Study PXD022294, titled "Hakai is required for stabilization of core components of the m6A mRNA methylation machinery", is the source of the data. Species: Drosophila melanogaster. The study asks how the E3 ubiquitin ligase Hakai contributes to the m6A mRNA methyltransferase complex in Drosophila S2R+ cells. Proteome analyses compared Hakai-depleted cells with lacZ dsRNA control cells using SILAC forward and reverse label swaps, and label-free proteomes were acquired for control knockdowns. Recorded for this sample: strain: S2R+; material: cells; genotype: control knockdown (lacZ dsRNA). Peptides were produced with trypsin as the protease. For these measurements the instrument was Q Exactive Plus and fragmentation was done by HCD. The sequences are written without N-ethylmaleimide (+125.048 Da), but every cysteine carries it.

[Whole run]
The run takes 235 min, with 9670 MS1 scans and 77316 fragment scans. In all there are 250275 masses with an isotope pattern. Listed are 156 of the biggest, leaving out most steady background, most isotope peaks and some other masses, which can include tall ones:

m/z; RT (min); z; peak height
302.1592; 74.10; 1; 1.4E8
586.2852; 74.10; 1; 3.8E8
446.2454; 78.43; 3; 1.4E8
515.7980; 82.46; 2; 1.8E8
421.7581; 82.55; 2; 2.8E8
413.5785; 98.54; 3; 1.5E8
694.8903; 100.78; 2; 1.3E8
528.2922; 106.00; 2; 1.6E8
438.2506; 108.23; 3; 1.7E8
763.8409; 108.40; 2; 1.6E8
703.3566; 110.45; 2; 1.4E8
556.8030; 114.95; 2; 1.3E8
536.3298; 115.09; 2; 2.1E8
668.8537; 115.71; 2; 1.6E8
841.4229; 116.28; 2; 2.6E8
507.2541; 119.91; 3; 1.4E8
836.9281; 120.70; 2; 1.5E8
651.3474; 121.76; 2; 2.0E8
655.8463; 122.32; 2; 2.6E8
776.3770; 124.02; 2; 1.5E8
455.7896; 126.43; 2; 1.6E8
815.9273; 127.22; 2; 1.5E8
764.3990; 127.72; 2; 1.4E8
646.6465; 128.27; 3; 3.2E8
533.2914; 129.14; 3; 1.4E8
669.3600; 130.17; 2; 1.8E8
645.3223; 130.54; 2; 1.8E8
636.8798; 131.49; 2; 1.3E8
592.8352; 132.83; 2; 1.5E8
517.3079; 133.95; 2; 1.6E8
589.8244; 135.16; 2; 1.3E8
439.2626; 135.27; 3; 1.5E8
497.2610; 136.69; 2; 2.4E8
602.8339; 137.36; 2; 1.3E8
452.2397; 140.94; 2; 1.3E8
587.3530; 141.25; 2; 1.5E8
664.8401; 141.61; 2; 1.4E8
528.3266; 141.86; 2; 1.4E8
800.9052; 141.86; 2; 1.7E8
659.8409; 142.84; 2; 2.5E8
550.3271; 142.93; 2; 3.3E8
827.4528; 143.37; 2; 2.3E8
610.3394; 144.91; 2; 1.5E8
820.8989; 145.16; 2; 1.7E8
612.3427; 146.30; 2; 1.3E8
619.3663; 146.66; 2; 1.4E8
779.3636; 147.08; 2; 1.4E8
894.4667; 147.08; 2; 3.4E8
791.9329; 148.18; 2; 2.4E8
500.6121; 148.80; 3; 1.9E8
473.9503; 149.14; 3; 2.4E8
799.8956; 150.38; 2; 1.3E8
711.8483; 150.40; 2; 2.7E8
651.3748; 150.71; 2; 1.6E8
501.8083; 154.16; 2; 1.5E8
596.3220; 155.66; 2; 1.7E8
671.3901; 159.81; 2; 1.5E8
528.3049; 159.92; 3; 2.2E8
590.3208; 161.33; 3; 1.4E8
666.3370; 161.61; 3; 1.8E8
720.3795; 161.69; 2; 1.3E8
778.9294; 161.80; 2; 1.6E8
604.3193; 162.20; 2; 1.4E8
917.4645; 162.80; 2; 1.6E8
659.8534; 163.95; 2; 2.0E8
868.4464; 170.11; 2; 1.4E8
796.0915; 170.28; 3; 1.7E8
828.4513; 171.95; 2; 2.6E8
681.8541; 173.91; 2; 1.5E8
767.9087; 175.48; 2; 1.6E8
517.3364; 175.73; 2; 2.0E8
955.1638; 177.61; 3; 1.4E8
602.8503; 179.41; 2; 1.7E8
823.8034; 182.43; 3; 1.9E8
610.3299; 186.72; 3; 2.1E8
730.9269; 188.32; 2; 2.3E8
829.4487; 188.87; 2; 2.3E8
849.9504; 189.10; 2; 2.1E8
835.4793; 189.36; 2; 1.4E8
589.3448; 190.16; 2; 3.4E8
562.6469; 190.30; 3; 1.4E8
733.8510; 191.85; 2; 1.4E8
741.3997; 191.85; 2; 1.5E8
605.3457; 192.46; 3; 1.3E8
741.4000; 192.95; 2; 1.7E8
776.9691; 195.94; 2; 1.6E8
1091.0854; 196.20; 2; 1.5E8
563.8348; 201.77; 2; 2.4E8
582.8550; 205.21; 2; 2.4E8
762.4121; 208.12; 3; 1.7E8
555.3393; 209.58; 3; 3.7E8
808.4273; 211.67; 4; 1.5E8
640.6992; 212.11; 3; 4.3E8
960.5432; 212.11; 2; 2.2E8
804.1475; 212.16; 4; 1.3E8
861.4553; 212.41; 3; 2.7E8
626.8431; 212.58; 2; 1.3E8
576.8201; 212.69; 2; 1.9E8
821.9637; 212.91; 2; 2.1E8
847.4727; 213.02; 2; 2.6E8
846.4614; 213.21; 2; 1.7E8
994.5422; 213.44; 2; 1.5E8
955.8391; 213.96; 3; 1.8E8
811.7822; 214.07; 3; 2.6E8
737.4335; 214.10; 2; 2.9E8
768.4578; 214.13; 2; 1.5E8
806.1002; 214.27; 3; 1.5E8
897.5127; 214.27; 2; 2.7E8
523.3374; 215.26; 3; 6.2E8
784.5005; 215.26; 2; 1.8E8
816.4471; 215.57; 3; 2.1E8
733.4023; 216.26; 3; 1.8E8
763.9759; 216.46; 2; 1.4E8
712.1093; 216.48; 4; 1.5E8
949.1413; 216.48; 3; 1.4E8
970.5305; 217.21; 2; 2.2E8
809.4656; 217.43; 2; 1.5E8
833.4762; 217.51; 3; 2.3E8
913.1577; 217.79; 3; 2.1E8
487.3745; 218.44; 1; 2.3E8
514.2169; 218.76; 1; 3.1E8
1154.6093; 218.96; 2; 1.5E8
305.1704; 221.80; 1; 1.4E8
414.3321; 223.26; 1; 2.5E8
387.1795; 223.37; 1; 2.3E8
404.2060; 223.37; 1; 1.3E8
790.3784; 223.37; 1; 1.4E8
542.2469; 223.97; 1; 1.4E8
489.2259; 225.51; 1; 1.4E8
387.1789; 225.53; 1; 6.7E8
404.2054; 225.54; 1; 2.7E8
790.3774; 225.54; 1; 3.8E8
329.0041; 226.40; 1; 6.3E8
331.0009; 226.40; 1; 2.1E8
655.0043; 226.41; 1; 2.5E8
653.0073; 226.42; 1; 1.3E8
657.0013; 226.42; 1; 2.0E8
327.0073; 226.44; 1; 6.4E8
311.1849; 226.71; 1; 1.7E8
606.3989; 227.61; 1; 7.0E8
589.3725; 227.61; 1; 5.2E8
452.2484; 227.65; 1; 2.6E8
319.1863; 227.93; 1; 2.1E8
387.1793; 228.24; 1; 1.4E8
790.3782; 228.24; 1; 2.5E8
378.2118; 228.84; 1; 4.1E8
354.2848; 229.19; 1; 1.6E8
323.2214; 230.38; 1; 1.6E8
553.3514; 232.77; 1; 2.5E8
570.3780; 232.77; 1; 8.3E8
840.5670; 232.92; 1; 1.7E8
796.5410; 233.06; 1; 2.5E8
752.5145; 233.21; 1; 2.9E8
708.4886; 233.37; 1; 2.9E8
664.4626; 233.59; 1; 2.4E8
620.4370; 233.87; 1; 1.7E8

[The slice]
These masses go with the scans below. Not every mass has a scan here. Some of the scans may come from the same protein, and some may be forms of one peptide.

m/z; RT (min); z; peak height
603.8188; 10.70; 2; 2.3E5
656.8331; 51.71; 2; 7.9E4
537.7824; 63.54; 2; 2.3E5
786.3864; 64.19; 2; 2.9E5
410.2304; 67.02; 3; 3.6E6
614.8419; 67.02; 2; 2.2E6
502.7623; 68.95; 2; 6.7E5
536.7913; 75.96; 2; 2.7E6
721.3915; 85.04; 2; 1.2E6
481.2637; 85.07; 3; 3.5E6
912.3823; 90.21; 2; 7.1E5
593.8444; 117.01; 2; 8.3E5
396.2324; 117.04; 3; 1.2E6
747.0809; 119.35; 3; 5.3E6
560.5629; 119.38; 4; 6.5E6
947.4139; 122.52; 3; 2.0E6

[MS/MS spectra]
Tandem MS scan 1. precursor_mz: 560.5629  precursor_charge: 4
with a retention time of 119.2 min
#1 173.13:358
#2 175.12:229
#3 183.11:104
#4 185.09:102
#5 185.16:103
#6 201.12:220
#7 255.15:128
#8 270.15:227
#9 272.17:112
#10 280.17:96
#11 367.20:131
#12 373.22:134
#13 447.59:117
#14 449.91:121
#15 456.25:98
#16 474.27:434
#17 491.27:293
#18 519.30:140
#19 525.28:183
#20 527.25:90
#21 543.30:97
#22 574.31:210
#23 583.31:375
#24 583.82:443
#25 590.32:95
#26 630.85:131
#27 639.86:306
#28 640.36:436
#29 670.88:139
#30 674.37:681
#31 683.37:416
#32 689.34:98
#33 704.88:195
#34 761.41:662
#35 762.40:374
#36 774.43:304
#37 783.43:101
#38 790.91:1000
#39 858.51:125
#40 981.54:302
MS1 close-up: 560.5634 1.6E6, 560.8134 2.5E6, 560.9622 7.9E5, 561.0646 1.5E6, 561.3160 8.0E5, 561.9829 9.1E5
What each peak is: 175.12 (y(1) +R), 272.17 (y(2) +P), 373.22 (y(3) +T), 474.27 (y(4) +T), 761.41 (y(7) +SIS), 981.54 (b(9)), 491.27 (b(9)^2), 583.31 (b(11)^2 +PS), 639.86 (b(12)^2 +I), 683.37 (b(13)^2 +S), 783.43 (b(15)^2 +LS), 255.15 (y(2)-NH3), 456.25 (y(4)-H2O), 670.88 (y(13)-NH3^2), 574.31 (b(11)-H2O^2), 630.85 (b(12)-H2O^2), 774.43 (b(15)-H2O^2), 173.13 (SI-CO internal), 183.11 (SI-H2O internal), 185.09 (PS internal), 201.12 (SI internal), 527.25 (PSQDV internal), 583.82 (b(11)^2 isotope), 640.36 (b(12)^2 isotope)
Matches: {"KPTKPSQDVPSISLSISTTPR": "99%"}

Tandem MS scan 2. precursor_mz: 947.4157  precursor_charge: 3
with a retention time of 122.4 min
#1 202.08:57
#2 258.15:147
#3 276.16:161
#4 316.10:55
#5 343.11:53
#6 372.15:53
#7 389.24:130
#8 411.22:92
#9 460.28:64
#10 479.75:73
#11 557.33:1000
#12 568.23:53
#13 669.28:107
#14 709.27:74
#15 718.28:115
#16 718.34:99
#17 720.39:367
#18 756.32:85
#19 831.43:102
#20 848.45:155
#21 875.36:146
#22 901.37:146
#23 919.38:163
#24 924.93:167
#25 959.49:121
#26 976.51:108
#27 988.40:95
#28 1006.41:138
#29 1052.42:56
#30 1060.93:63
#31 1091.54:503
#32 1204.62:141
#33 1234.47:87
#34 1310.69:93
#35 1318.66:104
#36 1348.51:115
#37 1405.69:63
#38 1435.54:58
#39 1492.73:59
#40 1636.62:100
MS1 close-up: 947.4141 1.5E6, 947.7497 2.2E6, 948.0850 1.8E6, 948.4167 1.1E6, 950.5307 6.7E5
What each peak is: 276.16 (y(2) +EK), 389.24 (y(3) +L), 460.28 (y(4) +A), 557.33 (y(5) +P), 720.39 (y(6) +Y), 848.45 (y(7) +Q), 976.51 (y(8) +Q), 1091.54 (y(9) +D), 1204.62 (y(10) +L), 1318.66 (y(11) +N), 1405.69 (y(12) +S), 1492.73 (y(13) +S), 568.23 (b(5)), 669.28 (b(6) +T), 756.32 (b(7) +S), 919.38 (b(8) +Y), 1006.41 (b(9) +S), 1234.47 (b(10) +C), 1348.51 (b(11) +N), 1435.54 (b(12) +S), 718.28 (b(12)^2), 1636.62 (b(14) +SN), 875.36 (b(15)^2 +L), 1060.93 (b(18)^2 +DQQ), 258.15 (y(2)-H2O), 831.43 (y(7)-NH3), 959.49 (y(8)-NH3), 479.75 (y(8)-H2O^2), 901.37 (b(8)-H2O), 988.40 (b(9)-H2O), 709.27 (b(12)-H2O^2), 1052.42 (b(18)-NH3^2), 202.08 (NS internal), 316.10 (SC internal), 343.11 (CN internal), 372.15 (DQQ internal), 411.22 (PALE internal)
Matches: {"SVEHDTSYSCNSSNLDQQYPALEK": "99%"}

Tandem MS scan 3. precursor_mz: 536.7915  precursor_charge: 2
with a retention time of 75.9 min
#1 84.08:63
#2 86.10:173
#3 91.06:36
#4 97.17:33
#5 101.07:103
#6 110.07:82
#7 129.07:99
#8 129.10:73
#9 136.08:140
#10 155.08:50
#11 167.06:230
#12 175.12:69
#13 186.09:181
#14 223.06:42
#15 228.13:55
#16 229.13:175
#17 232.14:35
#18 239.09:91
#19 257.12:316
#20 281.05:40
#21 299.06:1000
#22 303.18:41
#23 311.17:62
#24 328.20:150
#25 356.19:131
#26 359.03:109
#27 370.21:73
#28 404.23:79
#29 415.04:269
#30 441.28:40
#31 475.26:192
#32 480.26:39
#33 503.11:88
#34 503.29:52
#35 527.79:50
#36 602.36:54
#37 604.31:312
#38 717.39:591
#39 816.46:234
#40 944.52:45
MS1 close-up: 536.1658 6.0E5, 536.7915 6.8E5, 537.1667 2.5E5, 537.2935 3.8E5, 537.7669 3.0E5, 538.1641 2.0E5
What each peak is: 175.12 (y(1) +R), 232.14 (y(2) +G), 303.18 (y(3) +A), 404.23 (y(4) +T), 475.26 (y(5) +A), 604.31 (y(6) +E), 717.39 (y(7) +L), 816.46 (y(8) +V), 944.52 (y(10) +GA), 129.07 (b(2) +GA), 186.09 (b(3) +G), 257.12 (b(4) +A), 356.19 (b(5) +V), 101.07 (a(2)), 229.13 (a(4)), 328.20 (a(5)), 527.79 (prec-H2O^2), 228.13 (GAV internal), 86.10 (imm. L/I)
Matches: {"GAGAVLEATAGR": "99%"}

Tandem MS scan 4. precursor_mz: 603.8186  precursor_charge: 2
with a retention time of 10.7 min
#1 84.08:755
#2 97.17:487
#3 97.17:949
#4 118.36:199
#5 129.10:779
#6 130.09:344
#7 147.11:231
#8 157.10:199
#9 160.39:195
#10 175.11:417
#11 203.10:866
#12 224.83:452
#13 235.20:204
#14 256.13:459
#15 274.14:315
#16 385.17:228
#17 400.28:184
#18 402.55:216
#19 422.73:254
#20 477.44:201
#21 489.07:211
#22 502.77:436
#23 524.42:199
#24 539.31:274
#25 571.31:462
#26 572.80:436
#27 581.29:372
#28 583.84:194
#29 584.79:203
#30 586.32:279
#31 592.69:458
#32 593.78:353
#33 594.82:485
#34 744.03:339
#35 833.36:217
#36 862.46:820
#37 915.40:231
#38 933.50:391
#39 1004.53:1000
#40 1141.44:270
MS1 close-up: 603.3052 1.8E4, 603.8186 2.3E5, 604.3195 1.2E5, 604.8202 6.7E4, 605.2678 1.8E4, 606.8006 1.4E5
What each peak is: 147.11 (y(1) +K), 862.46 (y(8)), 933.50 (y(9) +A), 1004.53 (y(10) +A), 502.77 (y(10)^2), 203.10 (b(2) +TT), 274.14 (b(3) +A), 129.10 (y(1)-H2O), 130.09 (y(1)-NH3), 422.73 (y(8)-H2O^2), 256.13 (b(3)-H2O), 915.40 (b(10)-NH3), 175.11 (a(2)), 594.82 (prec-H2O^2), 84.08 (imm. K-NH3)
Matches: {"TTAATQTEGAKK": "80%"}

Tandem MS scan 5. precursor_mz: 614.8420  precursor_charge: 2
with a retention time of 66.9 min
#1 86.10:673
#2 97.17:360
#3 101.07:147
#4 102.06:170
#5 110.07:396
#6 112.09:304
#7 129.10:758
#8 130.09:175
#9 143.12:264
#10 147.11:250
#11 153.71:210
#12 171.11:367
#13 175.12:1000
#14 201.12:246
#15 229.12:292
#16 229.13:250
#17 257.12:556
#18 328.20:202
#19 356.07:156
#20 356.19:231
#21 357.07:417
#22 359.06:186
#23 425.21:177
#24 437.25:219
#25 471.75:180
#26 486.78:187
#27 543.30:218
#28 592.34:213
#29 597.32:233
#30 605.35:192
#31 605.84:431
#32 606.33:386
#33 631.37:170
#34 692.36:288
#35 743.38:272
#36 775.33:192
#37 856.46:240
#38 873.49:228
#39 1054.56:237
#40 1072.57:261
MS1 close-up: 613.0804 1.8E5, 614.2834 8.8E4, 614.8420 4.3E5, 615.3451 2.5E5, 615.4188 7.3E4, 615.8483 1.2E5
Relative to scan 3, the neutral mass is about 156.10 Da heavier. Shared peaks include that scan's b(4), b(5) and y(1). Shifted by that mass: that scan's y(5) to 631.37 (y(6) here), y(7) to 873.49 (y(8) here).
What each peak is: 175.12 (y(1) +R), 631.37 (y(6)), 873.49 (y(8) +LE), 437.25 (y(8)^2), 486.78 (y(9)^2 +V), 257.12 (b(4)), 356.19 (b(5) +V), 1054.56 (b(12)), 543.30 (y(5)-NH3), 743.38 (y(7)-NH3), 856.46 (y(8)-NH3), 101.07 (a(2)), 229.13 (a(4)), 328.20 (a(5)), 605.84 (prec-H2O^2), 606.33 (prec-NH3^2), 143.12 (AV-CO internal), 171.11 (AV internal), 86.10 (imm. L/I), 102.06 (imm. E), 112.09 (imm. R-NH3)
Matches: {"GAGAVLEATAGRR": "90%"}

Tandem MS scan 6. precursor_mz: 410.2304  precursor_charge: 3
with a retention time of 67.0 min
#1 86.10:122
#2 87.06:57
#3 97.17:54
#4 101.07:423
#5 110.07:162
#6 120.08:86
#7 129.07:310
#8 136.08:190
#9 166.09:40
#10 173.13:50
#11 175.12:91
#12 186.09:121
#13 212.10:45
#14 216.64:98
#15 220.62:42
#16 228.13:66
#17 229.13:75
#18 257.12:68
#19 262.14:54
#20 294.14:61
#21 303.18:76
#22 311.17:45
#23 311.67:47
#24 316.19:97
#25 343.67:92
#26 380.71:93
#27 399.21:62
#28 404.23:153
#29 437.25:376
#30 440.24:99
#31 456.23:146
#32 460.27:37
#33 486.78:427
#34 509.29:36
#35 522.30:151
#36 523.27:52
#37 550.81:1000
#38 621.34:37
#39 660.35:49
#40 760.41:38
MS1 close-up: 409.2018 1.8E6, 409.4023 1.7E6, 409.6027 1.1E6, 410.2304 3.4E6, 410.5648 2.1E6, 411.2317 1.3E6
The same neutral mass as scan 5, in a different charge state and at about the same time. Recurring here: scan 5's b(4), y(1), y(8)^2 and y(9)^2.
What each peak is: 175.12 (y(1) +R), 316.19 (y(6)^2), 760.41 (y(7) +E), 380.71 (y(7)^2), 437.25 (y(8)^2 +L), 486.78 (y(9)^2 +V), 522.30 (y(10)^2 +A), 550.81 (y(11)^2 +G), 129.07 (b(2) +GA), 186.09 (b(3) +G), 257.12 (b(4) +A), 101.07 (a(2)), 229.13 (a(4)), 404.23 (prec-H2O^3), 228.13 (GAV internal), 86.10 (imm. L/I)
Matches: {"GAGAVLEATAGRR": "99%"}
Probably co-isolated: FRGVEAHNPNAYVM(ox)HAGR, 5+, precursor 409.20. Ions: 303.18 (y(3)), 440.24 (y(4)), 460.27 (b(4)), 660.35 (b(6))

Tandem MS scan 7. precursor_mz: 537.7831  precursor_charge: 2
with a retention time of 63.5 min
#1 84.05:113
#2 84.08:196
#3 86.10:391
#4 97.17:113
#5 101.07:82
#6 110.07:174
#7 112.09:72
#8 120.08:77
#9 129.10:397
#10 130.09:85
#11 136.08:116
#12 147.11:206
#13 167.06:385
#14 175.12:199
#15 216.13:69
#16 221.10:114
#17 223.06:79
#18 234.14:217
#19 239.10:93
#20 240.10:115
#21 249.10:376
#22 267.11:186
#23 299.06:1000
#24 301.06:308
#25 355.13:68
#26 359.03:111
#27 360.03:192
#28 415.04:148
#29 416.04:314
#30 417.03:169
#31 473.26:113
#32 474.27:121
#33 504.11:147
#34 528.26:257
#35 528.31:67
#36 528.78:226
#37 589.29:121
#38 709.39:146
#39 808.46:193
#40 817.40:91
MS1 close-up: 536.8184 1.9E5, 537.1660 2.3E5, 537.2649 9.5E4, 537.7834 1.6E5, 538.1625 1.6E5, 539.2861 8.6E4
What each peak is: 147.11 (y(1) +K), 234.14 (y(2) +S), 709.39 (y(6)), 808.46 (y(7) +V), 473.26 (y(8)^2 +H), 267.11 (b(2) +EH), 129.10 (y(1)-H2O), 130.09 (y(1)-NH3), 216.13 (y(2)-H2O), 249.10 (b(2)-H2O), 528.78 (prec-H2O^2), 84.05 (imm. E-H2O), 84.08 (imm. K-NH3), 86.10 (imm. L/I), 110.07 (imm. H), 120.08 (imm. F)
Matches: {"EHVNTFLSK": "99%"}

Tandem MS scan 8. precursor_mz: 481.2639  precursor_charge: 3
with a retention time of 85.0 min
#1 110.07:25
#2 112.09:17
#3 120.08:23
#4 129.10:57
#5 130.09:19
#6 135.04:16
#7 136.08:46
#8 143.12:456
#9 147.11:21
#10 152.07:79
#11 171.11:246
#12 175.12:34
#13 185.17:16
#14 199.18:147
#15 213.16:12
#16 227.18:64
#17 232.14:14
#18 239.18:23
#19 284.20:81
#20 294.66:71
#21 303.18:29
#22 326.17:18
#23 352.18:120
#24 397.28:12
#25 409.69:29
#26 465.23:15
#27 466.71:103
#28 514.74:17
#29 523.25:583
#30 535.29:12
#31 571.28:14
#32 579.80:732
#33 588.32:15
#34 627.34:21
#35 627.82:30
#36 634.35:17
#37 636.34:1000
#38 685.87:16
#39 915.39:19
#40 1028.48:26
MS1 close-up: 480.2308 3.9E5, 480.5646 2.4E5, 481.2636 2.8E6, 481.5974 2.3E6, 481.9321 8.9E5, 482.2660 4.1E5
What each peak is: 175.12 (y(1) +R), 232.14 (y(2) +G), 303.18 (y(3) +A), 588.32 (y(5) +RE), 294.66 (y(5)^2), 352.18 (y(6)^2 +D), 409.69 (y(7)^2 +D), 466.71 (y(8)^2 +N), 523.25 (y(9)^2 +L), 579.80 (y(10)^2 +I), 636.34 (y(11)^2 +I), 685.87 (y(12)^2 +V), 171.11 (b(2) +AV), 284.20 (b(3) +I), 397.28 (b(4) +I), 915.39 (y(8)-NH3), 1028.48 (y(9)-NH3), 514.74 (y(9)-NH3^2), 571.28 (y(10)-NH3^2), 627.34 (y(11)-H2O^2), 143.12 (a(2)), 185.17 (VI-CO internal), 199.18 (II-CO internal), 213.16 (VI internal), 227.18 (II internal), 112.09 (imm. R-NH3)
Matches: {"AVIILNDDREAGR": "99%"}

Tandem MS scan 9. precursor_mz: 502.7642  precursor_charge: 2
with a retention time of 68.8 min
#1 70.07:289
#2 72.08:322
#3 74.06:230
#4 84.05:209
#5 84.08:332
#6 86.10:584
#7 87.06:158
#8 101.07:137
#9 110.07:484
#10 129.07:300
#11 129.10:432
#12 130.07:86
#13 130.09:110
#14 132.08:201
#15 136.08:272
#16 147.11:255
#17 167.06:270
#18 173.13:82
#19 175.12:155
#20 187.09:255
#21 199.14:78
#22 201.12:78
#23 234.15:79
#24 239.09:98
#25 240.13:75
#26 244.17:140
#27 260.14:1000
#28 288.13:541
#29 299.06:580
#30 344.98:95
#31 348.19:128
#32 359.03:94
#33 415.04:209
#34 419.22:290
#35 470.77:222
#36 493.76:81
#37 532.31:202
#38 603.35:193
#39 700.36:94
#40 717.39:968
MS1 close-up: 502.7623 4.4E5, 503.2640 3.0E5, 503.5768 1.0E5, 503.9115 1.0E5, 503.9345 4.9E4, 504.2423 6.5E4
What each peak is: 147.11 (y(1) +K), 234.15 (y(2) +S), 348.19 (y(3) +N), 419.22 (y(4) +A), 532.31 (y(5) +I), 603.35 (y(6) +A), 717.39 (y(7) +N), 288.13 (b(2) +TW), 129.10 (y(1)-H2O), 130.09 (y(1)-NH3), 700.36 (y(7)-NH3), 74.06 (a(1)), 260.14 (a(2)), 493.76 (prec-H2O^2), 84.08 (imm. K-NH3), 86.10 (imm. L/I), 87.06 (imm. N)
Matches: {"TWNAIANSK": "90%"}

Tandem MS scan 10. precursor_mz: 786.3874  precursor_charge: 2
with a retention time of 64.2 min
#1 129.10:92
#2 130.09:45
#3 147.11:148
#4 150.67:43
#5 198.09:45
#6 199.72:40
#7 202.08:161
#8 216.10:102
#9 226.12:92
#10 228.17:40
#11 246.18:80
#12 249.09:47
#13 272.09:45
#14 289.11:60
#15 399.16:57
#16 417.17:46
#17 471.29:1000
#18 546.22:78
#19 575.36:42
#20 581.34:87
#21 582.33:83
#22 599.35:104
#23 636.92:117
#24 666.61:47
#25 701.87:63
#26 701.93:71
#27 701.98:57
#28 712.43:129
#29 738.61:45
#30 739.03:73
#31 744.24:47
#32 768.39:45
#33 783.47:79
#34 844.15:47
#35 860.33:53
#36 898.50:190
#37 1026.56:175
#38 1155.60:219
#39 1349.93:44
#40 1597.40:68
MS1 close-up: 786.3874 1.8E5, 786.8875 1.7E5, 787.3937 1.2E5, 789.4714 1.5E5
What each peak is: 147.11 (y(1) +K), 246.18 (y(2) +V), 471.29 (y(4) +PQ), 599.35 (y(5) +Q), 712.43 (y(6) +L), 783.47 (y(7) +A), 898.50 (y(8) +D), 1026.56 (y(9) +Q), 1155.60 (y(10) +E), 202.08 (b(2) +SN), 289.11 (b(3) +S), 417.17 (b(4) +Q), 546.22 (b(5) +E), 860.33 (b(8) +QDA), 129.10 (y(1)-H2O), 130.09 (y(1)-NH3), 228.17 (y(2)-H2O), 582.33 (y(5)-NH3), 272.09 (b(3)-NH3), 399.16 (b(4)-H2O), 198.09 (SQ-H2O internal), 216.10 (SQ internal), 226.12 (QP internal)
Matches: {"SNSQEQDALQPQVK": "99%"}

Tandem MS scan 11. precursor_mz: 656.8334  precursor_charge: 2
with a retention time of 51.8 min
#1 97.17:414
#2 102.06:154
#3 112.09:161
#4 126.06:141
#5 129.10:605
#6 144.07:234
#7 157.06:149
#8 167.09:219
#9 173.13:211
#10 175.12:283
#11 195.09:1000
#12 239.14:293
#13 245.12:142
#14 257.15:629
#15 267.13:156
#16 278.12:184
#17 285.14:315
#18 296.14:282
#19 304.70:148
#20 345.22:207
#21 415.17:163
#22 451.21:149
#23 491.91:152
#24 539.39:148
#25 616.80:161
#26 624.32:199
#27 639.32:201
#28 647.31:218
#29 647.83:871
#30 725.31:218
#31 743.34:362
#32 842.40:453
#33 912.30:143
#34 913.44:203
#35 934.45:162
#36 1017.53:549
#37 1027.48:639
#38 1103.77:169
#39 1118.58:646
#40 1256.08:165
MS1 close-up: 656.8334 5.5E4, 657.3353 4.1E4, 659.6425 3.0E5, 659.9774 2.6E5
What each peak is: 175.12 (y(1) +R), 345.22 (y(3) +GI), 1017.53 (y(10)), 1118.58 (y(11) +T), 195.09 (b(2) +GH), 296.14 (b(3) +T), 278.12 (b(3)-H2O), 167.09 (a(2)), 647.83 (prec-H2O^2), 112.09 (imm. R-NH3)
Matches: {"GHTSGVNTVDGIR": "90%"}

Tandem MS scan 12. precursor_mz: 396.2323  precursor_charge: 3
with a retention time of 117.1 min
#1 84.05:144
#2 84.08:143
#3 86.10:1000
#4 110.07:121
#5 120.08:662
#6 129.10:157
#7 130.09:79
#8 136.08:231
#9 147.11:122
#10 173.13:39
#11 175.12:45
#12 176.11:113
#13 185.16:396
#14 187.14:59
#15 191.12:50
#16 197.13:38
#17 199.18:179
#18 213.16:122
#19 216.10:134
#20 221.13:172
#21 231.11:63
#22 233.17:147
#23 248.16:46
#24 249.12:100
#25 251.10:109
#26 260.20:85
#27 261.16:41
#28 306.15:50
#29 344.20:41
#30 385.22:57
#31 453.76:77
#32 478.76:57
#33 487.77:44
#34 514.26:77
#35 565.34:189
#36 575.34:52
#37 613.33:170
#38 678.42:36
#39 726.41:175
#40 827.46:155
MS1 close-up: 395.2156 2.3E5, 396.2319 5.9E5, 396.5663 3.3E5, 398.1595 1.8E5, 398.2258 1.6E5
What each peak is: 147.11 (y(1) +K), 248.16 (y(2) +T), 385.22 (y(3) +H), 514.26 (y(4) +E), 613.33 (y(5) +V), 726.41 (y(6) +L), 827.46 (y(7) +T), 487.77 (y(8)^2 +F), 213.16 (b(2) +VL), 129.10 (y(1)-H2O), 130.09 (y(1)-NH3), 249.12 (y(4)-NH3^2), 478.76 (y(8)-H2O^2), 185.16 (a(2)), 233.17 (LF-CO internal), 261.16 (LF internal), 84.05 (imm. E-H2O), 84.08 (imm. K-NH3), 86.10 (imm. L/I), 110.07 (imm. H), 120.08 (imm. F)
Matches: {"VLFTLVEHTK": "99%"}

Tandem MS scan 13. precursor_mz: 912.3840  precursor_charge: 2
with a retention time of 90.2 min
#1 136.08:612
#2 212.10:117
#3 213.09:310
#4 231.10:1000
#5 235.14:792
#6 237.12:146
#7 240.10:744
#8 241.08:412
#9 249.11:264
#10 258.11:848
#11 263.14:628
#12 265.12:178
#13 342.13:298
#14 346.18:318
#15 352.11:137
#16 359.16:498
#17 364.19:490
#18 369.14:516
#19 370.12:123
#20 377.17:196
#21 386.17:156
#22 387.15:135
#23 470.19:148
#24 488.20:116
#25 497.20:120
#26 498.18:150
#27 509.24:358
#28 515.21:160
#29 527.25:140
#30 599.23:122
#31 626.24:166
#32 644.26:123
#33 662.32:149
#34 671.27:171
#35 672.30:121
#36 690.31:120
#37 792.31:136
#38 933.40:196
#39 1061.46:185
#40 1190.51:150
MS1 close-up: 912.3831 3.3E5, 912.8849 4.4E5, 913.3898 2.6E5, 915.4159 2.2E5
What each peak is: 249.11 (y(2) +ET), 377.17 (y(3) +Q), 263.14 (b(2) +YV), 364.19 (b(3) +T), 527.25 (b(4) +Y), 690.31 (b(5) +Y), 933.40 (b(7) +NE), 1061.46 (b(8) +Q), 1190.51 (b(9) +E), 231.10 (y(2)-H2O), 359.16 (y(3)-H2O), 488.20 (y(4)-H2O), 346.18 (b(3)-H2O), 509.24 (b(4)-H2O), 672.30 (b(5)-H2O), 235.14 (a(2)), 662.32 (a(5)), 237.12 (TY-CO internal), 240.10 (EQ-H2O internal), 258.11 (EQ internal), 265.12 (TY internal), 369.14 (EQE-H2O internal), 386.17 (QEQ internal), 387.15 (EQE internal), 515.21 (EQEQ internal), 136.08 (imm. Y)
Matches: {"YVTYYNEQEQEQET": "99%"}

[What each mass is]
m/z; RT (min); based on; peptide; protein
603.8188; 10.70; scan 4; TTAATQTEGAKK (uncertain); tyf, if the peptide is right
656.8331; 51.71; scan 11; GHTSGVNTVDGIR; Elp2
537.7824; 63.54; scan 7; EHVNTFLSK; tyf
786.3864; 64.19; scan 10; SNSQEQDALQPQVK; tyf
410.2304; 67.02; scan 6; GAGAVLEATAGRR; tyf
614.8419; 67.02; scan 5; GAGAVLEATAGRR; tyf
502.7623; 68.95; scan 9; TWNAIANSK; tyf
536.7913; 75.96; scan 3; GAGAVLEATAGR; tyf
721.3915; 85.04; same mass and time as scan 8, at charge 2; AVIILNDDREAGR; tyf
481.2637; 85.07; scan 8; AVIILNDDREAGR; tyf
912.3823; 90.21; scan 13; YVTYYNEQEQEQET; tyf
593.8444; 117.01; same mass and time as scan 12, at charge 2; VLFTLVEHTK; Elp2
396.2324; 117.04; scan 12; VLFTLVEHTK; Elp2
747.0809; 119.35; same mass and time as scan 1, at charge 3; KPTKPSQDVPSISLSISTTPR; tyf
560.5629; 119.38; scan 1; KPTKPSQDVPSISLSISTTPR; tyf
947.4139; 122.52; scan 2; SVEHDTSYSCNSSNLDQQYPALEK; tyf

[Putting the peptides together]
- Scans 1, 2, 3, 5, 6, 7, 8, 9, 10 and 13: 9 peptides of Twenty-four, isoform B (tyf, Q9W4M7). These scans cover residues 1312-1335, 1458-1478, 1519-1544, 1741-1749, 1796-1809 and 1889-1911 of its 1911 residues. Scan 4 may belong here too.
- Scans 11 and 12: 2 peptides of Elongator complex protein 2 (Elp2, Q7K4B3). These scans cover residues 49-58 and 98-110 of its 794 residues.